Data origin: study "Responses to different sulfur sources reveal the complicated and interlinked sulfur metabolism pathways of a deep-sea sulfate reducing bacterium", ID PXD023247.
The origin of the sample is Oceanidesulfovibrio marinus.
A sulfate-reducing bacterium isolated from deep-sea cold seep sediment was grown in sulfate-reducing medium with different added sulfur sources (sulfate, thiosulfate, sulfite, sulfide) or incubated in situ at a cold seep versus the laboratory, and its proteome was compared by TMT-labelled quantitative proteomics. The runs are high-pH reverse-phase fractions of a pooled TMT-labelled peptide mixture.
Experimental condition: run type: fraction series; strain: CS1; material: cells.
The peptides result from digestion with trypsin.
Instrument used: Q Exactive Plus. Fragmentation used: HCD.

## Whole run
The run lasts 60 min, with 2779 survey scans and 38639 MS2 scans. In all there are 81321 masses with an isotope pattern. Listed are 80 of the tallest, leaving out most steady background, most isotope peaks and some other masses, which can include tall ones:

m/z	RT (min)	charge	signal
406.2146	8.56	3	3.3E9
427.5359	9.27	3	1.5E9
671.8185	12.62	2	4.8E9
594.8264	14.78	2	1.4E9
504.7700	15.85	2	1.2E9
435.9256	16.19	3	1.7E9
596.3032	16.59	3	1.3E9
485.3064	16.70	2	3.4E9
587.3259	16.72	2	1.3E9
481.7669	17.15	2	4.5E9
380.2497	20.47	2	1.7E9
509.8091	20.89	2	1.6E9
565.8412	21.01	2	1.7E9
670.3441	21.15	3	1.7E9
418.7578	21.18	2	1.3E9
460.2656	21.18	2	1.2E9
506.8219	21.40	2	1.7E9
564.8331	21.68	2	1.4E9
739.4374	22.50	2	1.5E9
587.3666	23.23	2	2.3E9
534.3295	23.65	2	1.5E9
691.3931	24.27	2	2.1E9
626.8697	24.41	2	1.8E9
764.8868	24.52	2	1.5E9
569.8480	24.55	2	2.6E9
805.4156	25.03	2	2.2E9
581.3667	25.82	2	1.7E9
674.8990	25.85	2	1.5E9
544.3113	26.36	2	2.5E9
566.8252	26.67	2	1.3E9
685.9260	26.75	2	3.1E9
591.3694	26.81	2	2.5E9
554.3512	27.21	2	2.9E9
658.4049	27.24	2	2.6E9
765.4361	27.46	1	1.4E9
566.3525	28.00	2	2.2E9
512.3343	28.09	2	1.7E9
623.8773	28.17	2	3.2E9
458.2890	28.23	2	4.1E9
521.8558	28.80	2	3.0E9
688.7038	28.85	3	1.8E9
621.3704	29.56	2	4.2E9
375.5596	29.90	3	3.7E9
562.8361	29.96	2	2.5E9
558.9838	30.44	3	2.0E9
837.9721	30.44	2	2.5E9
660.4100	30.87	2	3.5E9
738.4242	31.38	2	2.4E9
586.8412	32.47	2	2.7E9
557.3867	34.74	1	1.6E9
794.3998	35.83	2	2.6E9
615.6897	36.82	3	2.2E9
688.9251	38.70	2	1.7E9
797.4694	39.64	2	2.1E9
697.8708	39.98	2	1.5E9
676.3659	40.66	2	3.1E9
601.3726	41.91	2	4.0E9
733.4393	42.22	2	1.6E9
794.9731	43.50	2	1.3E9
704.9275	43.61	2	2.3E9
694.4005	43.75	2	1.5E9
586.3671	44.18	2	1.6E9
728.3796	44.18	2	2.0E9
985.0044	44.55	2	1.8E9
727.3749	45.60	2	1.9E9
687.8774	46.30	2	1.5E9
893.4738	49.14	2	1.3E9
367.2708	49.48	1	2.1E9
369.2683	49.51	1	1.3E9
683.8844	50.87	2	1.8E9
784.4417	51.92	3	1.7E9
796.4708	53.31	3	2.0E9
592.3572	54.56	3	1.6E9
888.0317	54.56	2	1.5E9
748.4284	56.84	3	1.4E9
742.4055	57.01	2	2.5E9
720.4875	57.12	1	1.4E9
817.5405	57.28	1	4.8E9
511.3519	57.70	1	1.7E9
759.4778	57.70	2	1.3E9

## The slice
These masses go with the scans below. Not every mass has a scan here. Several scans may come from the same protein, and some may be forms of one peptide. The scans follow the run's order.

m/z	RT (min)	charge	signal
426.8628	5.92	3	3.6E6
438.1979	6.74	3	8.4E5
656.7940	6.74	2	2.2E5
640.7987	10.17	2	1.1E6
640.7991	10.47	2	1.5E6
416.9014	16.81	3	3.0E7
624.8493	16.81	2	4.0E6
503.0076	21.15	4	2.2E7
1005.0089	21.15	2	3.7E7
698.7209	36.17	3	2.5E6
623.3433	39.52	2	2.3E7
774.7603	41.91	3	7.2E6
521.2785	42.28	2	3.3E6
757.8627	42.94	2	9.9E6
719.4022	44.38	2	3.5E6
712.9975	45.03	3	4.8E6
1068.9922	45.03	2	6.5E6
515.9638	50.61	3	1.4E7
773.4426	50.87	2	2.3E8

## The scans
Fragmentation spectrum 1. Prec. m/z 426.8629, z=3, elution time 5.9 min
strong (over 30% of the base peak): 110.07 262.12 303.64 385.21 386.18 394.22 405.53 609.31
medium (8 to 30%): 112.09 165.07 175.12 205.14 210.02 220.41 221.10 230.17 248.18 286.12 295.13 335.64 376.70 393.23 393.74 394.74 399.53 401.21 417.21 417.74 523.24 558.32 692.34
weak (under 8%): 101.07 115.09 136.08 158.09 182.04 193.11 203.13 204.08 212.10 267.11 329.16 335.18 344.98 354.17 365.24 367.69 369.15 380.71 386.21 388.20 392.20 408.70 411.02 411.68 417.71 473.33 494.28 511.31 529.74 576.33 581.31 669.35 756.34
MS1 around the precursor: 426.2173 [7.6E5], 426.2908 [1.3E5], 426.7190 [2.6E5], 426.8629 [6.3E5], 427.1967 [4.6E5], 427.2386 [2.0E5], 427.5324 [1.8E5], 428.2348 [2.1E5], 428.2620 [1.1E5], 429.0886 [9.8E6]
Leading candidate: (tmt)-YTDM(ox)HGD(-h2o)GR (prob. 0.85)
Interpreted peaks: y1+ +R = 175.12; y3+ +D(-h2o)G = 329.16; y4+ +G = 386.18; y5+ +H = 523.24; y5++ = 262.12; y6++ +M(ox) = 335.64; b1+ +(tmt)-Y = 393.23; b2+ +T = 494.28; b3+ +D = 609.31; b4+ +M(ox) = 756.34; y1-NH3+ = 158.09; y4-NH3+ = 369.15; y6-CH4SO++ = 303.64; b4-CH4SO+ = 692.34; a1+ = 365.24; a3+ = 581.31; p-CH4SO+++ = 405.53; immonium H = 110.07; immonium R-NH3 = 112.09; immonium Y = 136.08; tag ion = 230.17

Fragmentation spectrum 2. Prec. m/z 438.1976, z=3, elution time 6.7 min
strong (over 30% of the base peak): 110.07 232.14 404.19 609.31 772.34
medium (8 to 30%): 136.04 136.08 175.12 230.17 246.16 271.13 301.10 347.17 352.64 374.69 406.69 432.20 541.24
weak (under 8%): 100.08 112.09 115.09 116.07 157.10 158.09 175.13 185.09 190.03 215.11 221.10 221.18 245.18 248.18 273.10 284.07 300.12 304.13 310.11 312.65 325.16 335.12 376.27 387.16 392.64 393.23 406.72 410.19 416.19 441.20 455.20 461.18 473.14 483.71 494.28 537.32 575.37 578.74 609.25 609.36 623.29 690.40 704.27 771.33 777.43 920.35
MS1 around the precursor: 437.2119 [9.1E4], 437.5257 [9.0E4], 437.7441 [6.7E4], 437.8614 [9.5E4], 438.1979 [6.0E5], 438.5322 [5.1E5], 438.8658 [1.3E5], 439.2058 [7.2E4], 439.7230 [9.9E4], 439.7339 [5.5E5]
Relative to scan 1, the neutral mass is about 34.00 Da heavier. Shared peaks include that scan's b1+, b2+, b3+ and y1+. Moved by the same mass, divided by the ion's charge: that scan's y6++ to 352.64.
Leading candidate: (tmt)-YTDM(diox)HGDGR (prob. 0.90)
Interpreted peaks: y1+ +R = 175.12; y2+ +G = 232.14; y3+ +D = 347.17; y4+ +G = 404.19; y5+ +H = 541.24; y5++ = 271.13; y6+ +M(diox) = 704.27; y6++ = 352.64; y8+ +TD = 920.35; b1+ +(tmt)-Y = 393.23; b2+ +T = 494.28; b3+ +D = 609.31; b4+ +M(diox) = 772.34; b5++ +H = 455.20; b6++ +G = 483.71; y1-NH3+ = 158.09; y2-NH3+ = 215.11; y4-NH3+ = 387.16; p-H2O+++ = 432.20; int. M(diox)H-CO = 273.10; int. M(diox)H = 301.10; int. HGD = 310.11; int. DM(diox)HG = 473.14; immonium H = 110.07; immonium R-NH3 = 112.09; immonium Y = 136.08; tag ion = 230.17

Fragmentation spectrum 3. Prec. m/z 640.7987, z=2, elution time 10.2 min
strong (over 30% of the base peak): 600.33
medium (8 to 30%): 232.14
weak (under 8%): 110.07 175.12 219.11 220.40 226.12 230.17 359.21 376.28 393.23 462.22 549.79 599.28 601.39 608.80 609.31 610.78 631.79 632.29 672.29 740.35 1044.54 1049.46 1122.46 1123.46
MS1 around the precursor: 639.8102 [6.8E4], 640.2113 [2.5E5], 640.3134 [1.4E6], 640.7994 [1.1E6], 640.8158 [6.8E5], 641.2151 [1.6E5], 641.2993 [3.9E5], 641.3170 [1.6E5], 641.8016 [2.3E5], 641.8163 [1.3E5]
Relative to scan 2, the neutral mass is about 31.99 Da lighter. Shared peaks include scan 2's b1+, b3+, y1+ and y2+. Shifted by that mass: that scan's b4+ to 740.35, y6+ to 672.29.
Leading candidate: (tmt)-YTDMHGDGR (prob. 0.99)
Interpreted peaks: y1+ +R = 175.12; y2+ +G = 232.14; y6+ = 672.29; b1+ +(tmt)-Y = 393.23; b3+ +TD = 609.31; b4+ +M = 740.35; b7+ +HGD = 1049.46; p-H2O++ = 631.79; p-NH3++ = 632.29; immonium H = 110.07; tag ion = 230.17

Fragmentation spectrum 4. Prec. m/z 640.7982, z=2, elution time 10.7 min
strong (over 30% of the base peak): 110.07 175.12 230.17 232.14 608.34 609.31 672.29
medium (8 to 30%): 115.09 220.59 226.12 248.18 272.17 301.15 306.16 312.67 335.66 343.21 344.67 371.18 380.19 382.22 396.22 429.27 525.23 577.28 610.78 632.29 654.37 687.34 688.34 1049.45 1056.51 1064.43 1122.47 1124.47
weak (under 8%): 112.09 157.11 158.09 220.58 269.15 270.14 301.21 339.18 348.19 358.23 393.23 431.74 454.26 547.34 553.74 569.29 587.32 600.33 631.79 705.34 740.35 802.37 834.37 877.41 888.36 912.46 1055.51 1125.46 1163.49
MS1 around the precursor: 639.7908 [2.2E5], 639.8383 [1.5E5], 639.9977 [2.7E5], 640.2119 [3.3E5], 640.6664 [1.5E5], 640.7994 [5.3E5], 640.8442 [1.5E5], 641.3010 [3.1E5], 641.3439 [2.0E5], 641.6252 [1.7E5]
The same precursor as scan 3. Recurring here: that scan's b1+, b3+, b4+, b7+, y1+, y2+ and y6+.
Leading candidate: (tmt)-YTDMHGDGR (prob. 0.99)
Interpreted peaks: y1+ +R = 175.12; y2+ +G = 232.14; y6+ = 672.29; y8+ +TD = 888.36; b1+ +(tmt)-Y = 393.23; b3+ +TD = 609.31; b4+ +M = 740.35; b5+ +H = 877.41; b7+ +GD = 1049.45; b7++ = 525.23; b8++ +G = 553.74; y1-H2O+ = 157.11; y1-NH3+ = 158.09; p-H2O++ = 631.79; p-NH3++ = 632.29; immonium H = 110.07; immonium R-NH3 = 112.09; tag ion = 230.17
Another precursor seems to contribute: (tmt)-SHM(ox)SAVDDEQAAEMR, 3+, precursor 641.29. Ions: y2+ = 306.16; b2+ = 454.26; y5+ = 577.28; y6+ = 705.34; y7+ = 834.37; y9+ = 1064.43; y10+ = 1163.49

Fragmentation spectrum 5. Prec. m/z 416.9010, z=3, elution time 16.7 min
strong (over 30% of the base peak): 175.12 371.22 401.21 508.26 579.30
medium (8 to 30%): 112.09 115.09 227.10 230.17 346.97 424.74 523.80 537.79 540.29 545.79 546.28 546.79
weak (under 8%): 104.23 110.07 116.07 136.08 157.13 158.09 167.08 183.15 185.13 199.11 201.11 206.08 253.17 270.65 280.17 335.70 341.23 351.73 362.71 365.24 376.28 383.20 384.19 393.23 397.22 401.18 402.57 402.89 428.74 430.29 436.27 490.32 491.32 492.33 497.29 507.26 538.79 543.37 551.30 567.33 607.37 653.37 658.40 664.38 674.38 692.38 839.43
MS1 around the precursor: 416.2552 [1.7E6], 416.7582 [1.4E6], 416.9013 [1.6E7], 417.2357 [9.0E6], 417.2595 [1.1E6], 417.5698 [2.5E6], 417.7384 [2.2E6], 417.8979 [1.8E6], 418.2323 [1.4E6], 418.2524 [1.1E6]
Leading candidate: (tmt)-YDALRPER (prob. 0.99)
Interpreted peaks: y1+ +R = 175.12; y3+ +PE = 401.21; y3++ = 201.11; y5++ +LR = 335.70; y6++ +A = 371.22; y7++ +D = 428.74; b1+ +(tmt)-Y = 393.23; b2+ +D = 508.26; b3+ +A = 579.30; b4+ +L = 692.38; b5++ +R = 424.74; b7++ +PE = 537.79; y1-NH3+ = 158.09; y3-H2O+ = 383.20; y3-NH3+ = 384.19; y4-NH3+ = 540.29; y4-NH3++ = 270.65; y5-NH3+ = 653.37; y6-NH3++ = 362.71; y7-NH3+ = 839.43; a1+ = 365.24; a3+ = 551.30; a4+ = 664.38; int. AL-CO = 157.13; int. AL = 185.13; int. PE-CO = 199.11; int. PE = 227.10; int. ALR = 341.23; immonium R-NH3 = 112.09; immonium Y = 136.08; tag ion = 230.17

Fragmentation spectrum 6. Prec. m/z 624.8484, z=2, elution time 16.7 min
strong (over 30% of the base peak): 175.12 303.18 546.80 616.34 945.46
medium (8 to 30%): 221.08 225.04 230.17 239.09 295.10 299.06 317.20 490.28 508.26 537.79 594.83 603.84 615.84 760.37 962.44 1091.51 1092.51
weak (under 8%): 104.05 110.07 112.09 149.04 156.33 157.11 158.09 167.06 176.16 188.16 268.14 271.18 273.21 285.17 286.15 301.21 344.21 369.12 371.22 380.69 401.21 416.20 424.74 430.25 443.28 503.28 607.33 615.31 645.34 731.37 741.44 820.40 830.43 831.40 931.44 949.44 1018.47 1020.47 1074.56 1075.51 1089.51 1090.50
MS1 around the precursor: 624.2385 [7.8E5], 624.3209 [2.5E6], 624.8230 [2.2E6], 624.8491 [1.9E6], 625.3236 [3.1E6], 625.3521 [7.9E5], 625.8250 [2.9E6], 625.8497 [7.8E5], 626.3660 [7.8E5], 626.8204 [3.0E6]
The same neutral mass and time as scan 5, whose b2+, b5++, b7++, y3+ and y6++ recur. So this is probably the same peptide, though this scan can't settle it alone.
Leading candidate: no peptide assigned

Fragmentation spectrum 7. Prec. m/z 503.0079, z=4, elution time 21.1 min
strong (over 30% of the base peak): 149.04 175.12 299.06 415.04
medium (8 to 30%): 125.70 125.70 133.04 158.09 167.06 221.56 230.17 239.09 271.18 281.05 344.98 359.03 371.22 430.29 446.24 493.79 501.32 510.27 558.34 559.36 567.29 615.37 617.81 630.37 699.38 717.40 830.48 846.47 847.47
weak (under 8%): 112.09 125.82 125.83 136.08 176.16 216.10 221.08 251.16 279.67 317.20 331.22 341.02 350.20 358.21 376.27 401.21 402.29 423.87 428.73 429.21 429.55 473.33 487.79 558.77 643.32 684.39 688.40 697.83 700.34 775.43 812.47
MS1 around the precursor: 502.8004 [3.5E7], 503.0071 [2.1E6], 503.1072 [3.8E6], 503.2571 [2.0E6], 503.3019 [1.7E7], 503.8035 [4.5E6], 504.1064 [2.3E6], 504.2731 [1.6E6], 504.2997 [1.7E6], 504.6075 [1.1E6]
Compared with scan 5, the neutral mass is about 760.32 Da heavier. Shared peaks include that scan's y1+, y3+, y6++ and y7++.
Leading candidate: (tmt)-TVAGGC(cam)TNYDALRPER (prob. 0.99)
Interpreted peaks: y1+ +R = 175.12; y3+ +PE = 401.21; y6++ +ALR = 371.22; y7++ +D = 428.73; y8++ +Y = 510.27; y9++ +N = 567.29; y10++ +T = 617.81; y11++ +C(cam) = 697.83; b1+ +(tmt)-T = 331.22; b2+ +V = 430.29; b3+ +A = 501.32; b4+ +G = 558.34; b5+ +G = 615.37; y1-NH3+ = 158.09; y9-NH3++ = 558.77; a2+ = 402.29; a3+ = 473.33; immonium R-NH3 = 112.09; immonium C(cam) = 133.04; immonium Y = 136.08; tag ion = 230.17

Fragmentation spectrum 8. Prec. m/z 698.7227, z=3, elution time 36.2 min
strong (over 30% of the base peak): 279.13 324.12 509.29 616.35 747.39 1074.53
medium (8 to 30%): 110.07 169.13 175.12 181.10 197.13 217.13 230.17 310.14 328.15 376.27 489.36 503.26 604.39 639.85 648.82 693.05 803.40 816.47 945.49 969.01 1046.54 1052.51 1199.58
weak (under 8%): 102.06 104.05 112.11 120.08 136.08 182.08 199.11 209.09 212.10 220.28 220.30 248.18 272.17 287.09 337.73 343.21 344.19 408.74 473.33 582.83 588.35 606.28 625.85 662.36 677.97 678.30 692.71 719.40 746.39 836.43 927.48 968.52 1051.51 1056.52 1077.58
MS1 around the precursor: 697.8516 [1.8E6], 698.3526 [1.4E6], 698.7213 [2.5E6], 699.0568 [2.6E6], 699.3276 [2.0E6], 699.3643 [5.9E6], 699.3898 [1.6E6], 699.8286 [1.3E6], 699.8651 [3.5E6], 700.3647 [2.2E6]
Leading candidate: (tmt)-SK(tmt)PMDFNPDDIK(tmt) (prob. 0.99)
Interpreted peaks: y1+ +K(tmt) = 376.27; y2+ +I = 489.36; y3+ +D = 604.39; y5+ +PD = 816.47; y5++ = 408.74; y7+ +FN = 1077.58; b2++ +(tmt)-SK(tmt) = 337.73; b5++ +PMD = 509.29; b6++ +F = 582.83; b7++ +N = 639.85; b10++ +PDD = 803.40; p-H2O+++ = 692.71; p-NH3+++ = 693.05; immonium M = 104.05; immonium F = 120.08; tag ion = 230.17

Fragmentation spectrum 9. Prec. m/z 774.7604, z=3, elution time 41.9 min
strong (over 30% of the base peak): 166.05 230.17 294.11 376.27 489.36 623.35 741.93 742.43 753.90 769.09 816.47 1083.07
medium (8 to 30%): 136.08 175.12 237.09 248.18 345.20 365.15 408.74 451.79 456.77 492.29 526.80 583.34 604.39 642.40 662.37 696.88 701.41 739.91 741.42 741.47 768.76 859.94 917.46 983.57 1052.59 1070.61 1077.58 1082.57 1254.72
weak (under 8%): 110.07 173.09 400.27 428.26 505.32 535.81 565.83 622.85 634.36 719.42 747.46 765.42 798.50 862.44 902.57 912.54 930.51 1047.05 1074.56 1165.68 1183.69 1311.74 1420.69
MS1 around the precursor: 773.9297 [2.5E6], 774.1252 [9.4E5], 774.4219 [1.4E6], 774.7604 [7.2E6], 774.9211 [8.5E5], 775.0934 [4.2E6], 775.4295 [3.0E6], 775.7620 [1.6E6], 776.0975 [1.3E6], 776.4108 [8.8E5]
Against scan 8, this peptide measures about 228.11 Da heavier. Shared peaks include scan 8's y1+, y2+, y3+, y5+, y5++ and y7+. Shifted by that mass, divided by the ion's charge: scan 8's b2++ to 451.79 (b4++ here), b5++ to 623.35 (b7++ here), b6++ to 696.88 (b8++ here), b7++ to 753.90 (b9++ here), b10++ to 917.46 (b12++ here).
Leading candidate: (tmt)-DLSK(tmt)PMDFNPDDIK(tmt) (prob. 0.99)
Interpreted peaks: y1+ +K(tmt) = 376.27; y2+ +I = 489.36; y3+ +D = 604.39; y4+ +D = 719.42; y5+ +P = 816.47; y5++ = 408.74; y6+ +N = 930.51; y7+ +F = 1077.58; y10+ +PMD = 1420.69; b1+ +(tmt)-D = 345.20; b4+ +LSK(tmt) = 902.57; b4++ = 451.79; b6++ +PM = 565.83; b7++ +D = 623.35; b8++ +F = 696.88; b9++ +N = 753.90; b11++ +PD = 859.94; b12++ +D = 917.46; y4-H2O+ = 701.41; p-H2O+++ = 768.76; p-NH3+++ = 769.09; tag ion = 230.17

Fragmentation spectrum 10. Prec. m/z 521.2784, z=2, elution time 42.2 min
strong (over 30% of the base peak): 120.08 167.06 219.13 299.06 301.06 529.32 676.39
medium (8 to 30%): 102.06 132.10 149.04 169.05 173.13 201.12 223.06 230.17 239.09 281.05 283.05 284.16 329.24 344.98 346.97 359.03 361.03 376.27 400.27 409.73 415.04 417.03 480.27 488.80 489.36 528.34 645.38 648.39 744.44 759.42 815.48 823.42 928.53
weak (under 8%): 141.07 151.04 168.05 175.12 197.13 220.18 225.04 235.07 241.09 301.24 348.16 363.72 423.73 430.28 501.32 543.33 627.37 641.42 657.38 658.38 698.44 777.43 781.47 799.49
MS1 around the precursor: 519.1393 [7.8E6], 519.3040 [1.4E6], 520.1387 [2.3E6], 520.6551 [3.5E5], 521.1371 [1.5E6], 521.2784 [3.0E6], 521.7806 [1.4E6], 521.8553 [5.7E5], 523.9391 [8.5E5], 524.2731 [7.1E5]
Leading candidate: (tmt)-VAEFM(ox)SL (prob. 0.99)
Interpreted peaks: y1+ +L = 132.10; y2+ +S = 219.13; b1+ +(tmt)-V = 329.24; b2+ +A = 400.27; b3+ +E = 529.32; b4+ +F = 676.39; b5+ +M(ox) = 823.42; y2-H2O+ = 201.12; y3-H2O+ = 348.16; b4-H2O+ = 658.38; b5-CH4SO+ = 759.42; a1+ = 301.24; a3+ = 501.32; a4+ = 648.39; immonium E = 102.06; immonium F = 120.08; tag ion = 230.17

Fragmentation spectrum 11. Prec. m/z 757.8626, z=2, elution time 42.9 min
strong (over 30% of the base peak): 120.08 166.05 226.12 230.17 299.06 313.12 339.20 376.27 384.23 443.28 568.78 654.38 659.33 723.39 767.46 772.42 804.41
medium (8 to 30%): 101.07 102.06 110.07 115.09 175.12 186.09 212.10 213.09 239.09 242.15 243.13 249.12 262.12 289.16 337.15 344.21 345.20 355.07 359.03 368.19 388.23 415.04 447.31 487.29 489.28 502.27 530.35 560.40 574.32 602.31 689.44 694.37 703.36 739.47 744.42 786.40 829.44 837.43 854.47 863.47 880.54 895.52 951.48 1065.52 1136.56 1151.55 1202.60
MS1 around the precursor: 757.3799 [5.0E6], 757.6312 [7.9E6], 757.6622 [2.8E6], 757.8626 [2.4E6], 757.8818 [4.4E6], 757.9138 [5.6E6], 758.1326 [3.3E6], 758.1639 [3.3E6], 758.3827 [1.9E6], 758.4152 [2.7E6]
Leading candidate: (tmt)-DWAGIGGTTNFM(ox) (prob. 0.99)
Interpreted peaks: y1+ +M(ox) = 166.05; y2+ +F = 313.12; b1+ +(tmt)-D = 345.20; b3+ +WA = 602.31; b4+ +G = 659.33; b5+ +I = 772.42; b6+ +G = 829.44; b10+ = 1202.60; y1-CH4SO+ = 102.06; y2-CH4SO+ = 249.12; a3+ = 574.32; a5+ = 744.42; int. AGI = 242.15; immonium F = 120.08; tag ion = 230.17

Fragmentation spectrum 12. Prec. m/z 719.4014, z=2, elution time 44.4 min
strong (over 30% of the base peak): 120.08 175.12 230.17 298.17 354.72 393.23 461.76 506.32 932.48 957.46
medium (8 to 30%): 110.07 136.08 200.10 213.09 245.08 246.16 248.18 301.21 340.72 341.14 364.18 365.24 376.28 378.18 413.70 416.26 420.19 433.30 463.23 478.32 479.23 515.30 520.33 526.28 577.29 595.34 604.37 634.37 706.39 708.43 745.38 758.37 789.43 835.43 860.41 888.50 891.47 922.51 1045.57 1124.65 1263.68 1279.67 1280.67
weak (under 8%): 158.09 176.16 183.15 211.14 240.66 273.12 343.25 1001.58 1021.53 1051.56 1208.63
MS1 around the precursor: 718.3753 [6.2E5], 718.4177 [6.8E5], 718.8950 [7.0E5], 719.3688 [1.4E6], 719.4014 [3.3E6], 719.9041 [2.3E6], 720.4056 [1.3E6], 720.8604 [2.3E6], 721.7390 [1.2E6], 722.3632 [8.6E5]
Leading candidate: (tmt)-YIPQ(deam)GVLFDR (prob. 0.99)
Interpreted peaks: y1+ +R = 175.12; y6+ = 706.39; y7+ +Q(deam) = 835.43; y8+ +P = 932.48; y9+ +I = 1045.57; b1+ +(tmt)-Y = 393.23; b2+ +I = 506.32; b5+ +PQ(deam)G = 789.43; b6+ +V = 888.50; b7+ +L = 1001.58; b9+ +FD = 1263.68; y1-NH3+ = 158.09; y2-NH3+ = 273.12; y3-NH3+ = 420.19; a1+ = 365.24; a2+ = 478.32; int. IP-CO = 183.15; int. IP = 211.14; immonium F = 120.08; immonium Y = 136.08; tag ion = 230.17

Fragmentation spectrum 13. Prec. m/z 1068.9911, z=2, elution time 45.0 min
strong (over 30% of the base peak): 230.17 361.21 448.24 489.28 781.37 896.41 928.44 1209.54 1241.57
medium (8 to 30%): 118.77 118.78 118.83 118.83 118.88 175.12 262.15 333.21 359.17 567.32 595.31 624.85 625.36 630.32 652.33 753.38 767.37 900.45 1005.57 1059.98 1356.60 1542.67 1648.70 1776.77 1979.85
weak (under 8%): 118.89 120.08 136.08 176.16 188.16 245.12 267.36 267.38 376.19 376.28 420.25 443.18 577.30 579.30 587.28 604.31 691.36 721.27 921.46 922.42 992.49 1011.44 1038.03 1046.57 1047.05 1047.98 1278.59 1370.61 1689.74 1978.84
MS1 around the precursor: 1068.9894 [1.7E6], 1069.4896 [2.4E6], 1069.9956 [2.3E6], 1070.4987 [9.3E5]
Leading candidate: (tmt)-MSFGEFPTDEYDLNSR (prob. 0.99)
Interpreted peaks: y1+ +R = 175.12; y2+ +S = 262.15; y3+ +N = 376.19; y4+ +L = 489.28; y5+ +D = 604.31; y6+ +Y = 767.37; y7+ +E = 896.41; y8+ +D = 1011.44; y10+ +PT = 1209.54; y11+ +F = 1356.60; y13+ +GE = 1542.67; y14+ +F = 1689.74; y15+ +S = 1776.77; b1+ +(tmt)-M = 361.21; b2+ +S = 448.24; b3+ +F = 595.31; b4+ +G = 652.33; b5+ +E = 781.37; b6+ +F = 928.44; b9+ +PTD = 1241.57; b10+ +E = 1370.61; b12+ +YD = 1648.70; y2-NH3+ = 245.12; y3-NH3+ = 359.17; y5-NH3+ = 587.28; b3-H2O+ = 577.30; a1+ = 333.21; a2+ = 420.25; a3+ = 567.32; a5+ = 753.38; a6+ = 900.45; p-H2O++ = 1059.98; int. PTDE = 443.18; int. PTDEYD = 721.27; immonium F = 120.08; immonium Y = 136.08; tag ion = 230.17

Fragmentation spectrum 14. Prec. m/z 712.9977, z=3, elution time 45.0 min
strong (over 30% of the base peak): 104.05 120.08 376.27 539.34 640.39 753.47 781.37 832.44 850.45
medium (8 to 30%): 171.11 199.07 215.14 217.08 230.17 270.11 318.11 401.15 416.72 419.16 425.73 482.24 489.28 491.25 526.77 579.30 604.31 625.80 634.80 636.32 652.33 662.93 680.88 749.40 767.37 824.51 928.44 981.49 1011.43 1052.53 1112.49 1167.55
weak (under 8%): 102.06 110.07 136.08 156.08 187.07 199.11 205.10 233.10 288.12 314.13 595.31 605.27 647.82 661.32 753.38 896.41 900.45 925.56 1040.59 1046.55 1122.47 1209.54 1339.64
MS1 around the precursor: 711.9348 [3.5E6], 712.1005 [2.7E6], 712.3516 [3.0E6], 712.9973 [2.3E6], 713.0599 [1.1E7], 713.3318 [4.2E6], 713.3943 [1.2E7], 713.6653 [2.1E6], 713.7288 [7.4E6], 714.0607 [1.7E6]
Same neutral mass as scan 13, in a different charge state and at about the same time. Shared peaks include that scan's b5+, b6+, y4+, y5+, y6+, y7+, y8+ and y10+.
Leading candidate: (tmt)-MSFGEFPTDEYDLNSR (prob. 0.99)
Interpreted peaks: y4+ = 489.28; y5+ +D = 604.31; y6+ +Y = 767.37; y7+ +E = 896.41; y8+ +D = 1011.43; y9+ +T = 1112.49; y10+ +P = 1209.54; y10++ = 605.27; b3+ +(tmt)-MSF = 595.31; b4+ +G = 652.33; b5+ +E = 781.37; b6+ +F = 928.44; a5+ = 753.38; a6+ = 900.45; int. PTD = 314.13; immonium E = 102.06; immonium M = 104.05; immonium F = 120.08; immonium Y = 136.08; tag ion = 230.17

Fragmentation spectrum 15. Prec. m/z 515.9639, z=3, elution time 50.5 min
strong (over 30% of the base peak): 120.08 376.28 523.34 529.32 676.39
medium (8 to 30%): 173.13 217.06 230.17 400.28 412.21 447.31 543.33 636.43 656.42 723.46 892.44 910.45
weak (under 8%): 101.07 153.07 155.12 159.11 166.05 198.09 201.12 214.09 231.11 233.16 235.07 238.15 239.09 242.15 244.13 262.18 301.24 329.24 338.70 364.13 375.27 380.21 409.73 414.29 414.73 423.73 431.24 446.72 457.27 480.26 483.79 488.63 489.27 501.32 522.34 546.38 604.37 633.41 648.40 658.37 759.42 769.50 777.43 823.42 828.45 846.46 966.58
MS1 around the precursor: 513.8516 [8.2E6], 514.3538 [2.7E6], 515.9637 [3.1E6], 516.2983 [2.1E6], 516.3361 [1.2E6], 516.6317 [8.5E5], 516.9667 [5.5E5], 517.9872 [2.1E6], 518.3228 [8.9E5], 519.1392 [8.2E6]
Against scan 10, the neutral mass is about 504.33 Da heavier. Shared peaks include scan 10's b1+, b2+, b3+, b4+ and b5+. Shifted by that mass: that scan's y1+ to 636.43 (y3+ here), y2+ to 723.46 (y4+ here).
Leading candidate: (tmt)-VAEFM(ox)SLFK(tmt) (prob. 0.99)
Interpreted peaks: y1+ +K(tmt) = 376.28; y2+ +F = 523.34; y2++ = 262.18; y3+ +L = 636.43; y4+ +S = 723.46; b1+ +(tmt)-V = 329.24; b2+ +A = 400.28; b3+ +E = 529.32; b4+ +F = 676.39; b5+ +M(ox) = 823.42; b6+ +S = 910.45; b4-H2O+ = 658.37; b5-CH4SO+ = 759.42; b6-CH4SO+ = 846.46; b6-H2O+ = 892.44; a1+ = 301.24; a3+ = 501.32; int. SL-CO = 173.13; int. SL = 201.12; int. M(ox)S-H2O = 217.06; int. M(ox)S = 235.07; immonium F = 120.08; tag ion = 230.17

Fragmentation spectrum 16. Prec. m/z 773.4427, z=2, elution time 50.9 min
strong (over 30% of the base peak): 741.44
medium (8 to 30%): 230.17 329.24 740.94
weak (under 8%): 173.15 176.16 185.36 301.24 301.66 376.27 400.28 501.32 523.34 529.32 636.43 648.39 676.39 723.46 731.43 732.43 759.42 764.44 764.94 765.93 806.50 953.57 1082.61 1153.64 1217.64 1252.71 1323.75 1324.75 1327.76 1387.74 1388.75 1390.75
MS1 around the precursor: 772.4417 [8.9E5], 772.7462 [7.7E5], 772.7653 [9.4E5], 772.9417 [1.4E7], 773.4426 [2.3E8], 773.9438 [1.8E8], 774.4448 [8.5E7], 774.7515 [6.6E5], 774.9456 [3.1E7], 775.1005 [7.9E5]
The same neutral mass as scan 15, in a different charge state and at about the same time. The peaks in common include scan 15's b1+, b2+, b3+, b4+, y1+, y2+, y3+ and y4+.
Leading candidate: (tmt)-VAEFM(ox)SLFK(tmt) (prob. 0.99)
Interpreted peaks: y1+ +K(tmt) = 376.27; y2+ +F = 523.34; y3+ +L = 636.43; y4+ +S = 723.46; y8+ = 1217.64; b1+ +(tmt)-V = 329.24; b2+ +A = 400.28; b3+ +E = 529.32; b4+ +F = 676.39; y5-CH4SO+ = 806.50; y6-CH4SO+ = 953.57; y7-CH4SO+ = 1082.61; y8-CH4SO+ = 1153.64; b5-CH4SO+ = 759.42; a1+ = 301.24; a3+ = 501.32; a4+ = 648.39; p-CH4SO++ = 741.44; p-H2O++ = 764.44; tag ion = 230.17

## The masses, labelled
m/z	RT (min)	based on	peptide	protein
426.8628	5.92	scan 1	(tmt)-YTDM(ox)HGD(-h2o)GR	Periplasmic [NiFe] hydrogenase large subunit (A0A6P1ZIP9)
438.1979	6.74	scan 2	(tmt)-YTDM(diox)HGDGR	Periplasmic [NiFe] hydrogenase large subunit (A0A6P1ZIP9)
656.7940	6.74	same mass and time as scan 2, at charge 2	(tmt)-YTDM(diox)HGDGR	Periplasmic [NiFe] hydrogenase large subunit (A0A6P1ZIP9)
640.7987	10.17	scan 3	(tmt)-YTDMHGDGR	Periplasmic [NiFe] hydrogenase large subunit (A0A6P1ZIP9)
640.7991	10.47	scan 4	(tmt)-YTDMHGDGR	Periplasmic [NiFe] hydrogenase large subunit (A0A6P1ZIP9)
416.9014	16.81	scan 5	(tmt)-YDALRPER	Periplasmic [NiFe] hydrogenase large subunit (A0A6P1ZIP9)
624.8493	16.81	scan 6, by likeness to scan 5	(tmt)-YDALRPER	Periplasmic [NiFe] hydrogenase large subunit (A0A6P1ZIP9)
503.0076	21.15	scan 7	(tmt)-TVAGGC(cam)TNYDALRPER	Periplasmic [NiFe] hydrogenase large subunit (A0A6P1ZIP9)
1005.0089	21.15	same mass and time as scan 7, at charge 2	(tmt)-TVAGGC(cam)TNYDALRPER	Periplasmic [NiFe] hydrogenase large subunit (A0A6P1ZIP9)
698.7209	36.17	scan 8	(tmt)-SK(tmt)PMDFNPDDIK(tmt)	Periplasmic [NiFe] hydrogenase large subunit (A0A6P1ZIP9)
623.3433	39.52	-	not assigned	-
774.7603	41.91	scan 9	(tmt)-DLSK(tmt)PMDFNPDDIK(tmt)	Periplasmic [NiFe] hydrogenase large subunit (A0A6P1ZIP9)
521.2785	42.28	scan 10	(tmt)-VAEFM(ox)SL	Periplasmic [NiFe] hydrogenase large subunit (A0A6P1ZIP9)
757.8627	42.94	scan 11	(tmt)-DWAGIGGTTNFM(ox)	Periplasmic [NiFe] hydrogenase large subunit (A0A6P1ZIP9)
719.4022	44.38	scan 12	(tmt)-YIPQ(deam)GVLFDR	Periplasmic [NiFe] hydrogenase large subunit (A0A6P1ZIP9)
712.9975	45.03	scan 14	(tmt)-MSFGEFPTDEYDLNSR	Periplasmic [NiFe] hydrogenase large subunit (A0A6P1ZIP9)
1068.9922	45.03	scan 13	(tmt)-MSFGEFPTDEYDLNSR	Periplasmic [NiFe] hydrogenase large subunit (A0A6P1ZIP9)
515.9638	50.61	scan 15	(tmt)-VAEFM(ox)SLFK(tmt)	Periplasmic [NiFe] hydrogenase large subunit (A0A6P1ZIP9)
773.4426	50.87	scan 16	(tmt)-VAEFM(ox)SLFK(tmt)	Periplasmic [NiFe] hydrogenase large subunit (A0A6P1ZIP9)

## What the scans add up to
- Scans 1, 2, 3, 4, 5, 7, 8, 9, 10, 11, 12, 13, 14, 15 and 16: 10 peptides of Periplasmic [NiFe] hydrogenase large subunit (DQK91_07035, A0A6P1ZIP9). These scans cover residues 226-250, 273-323 and 348-356 of its 554 residues.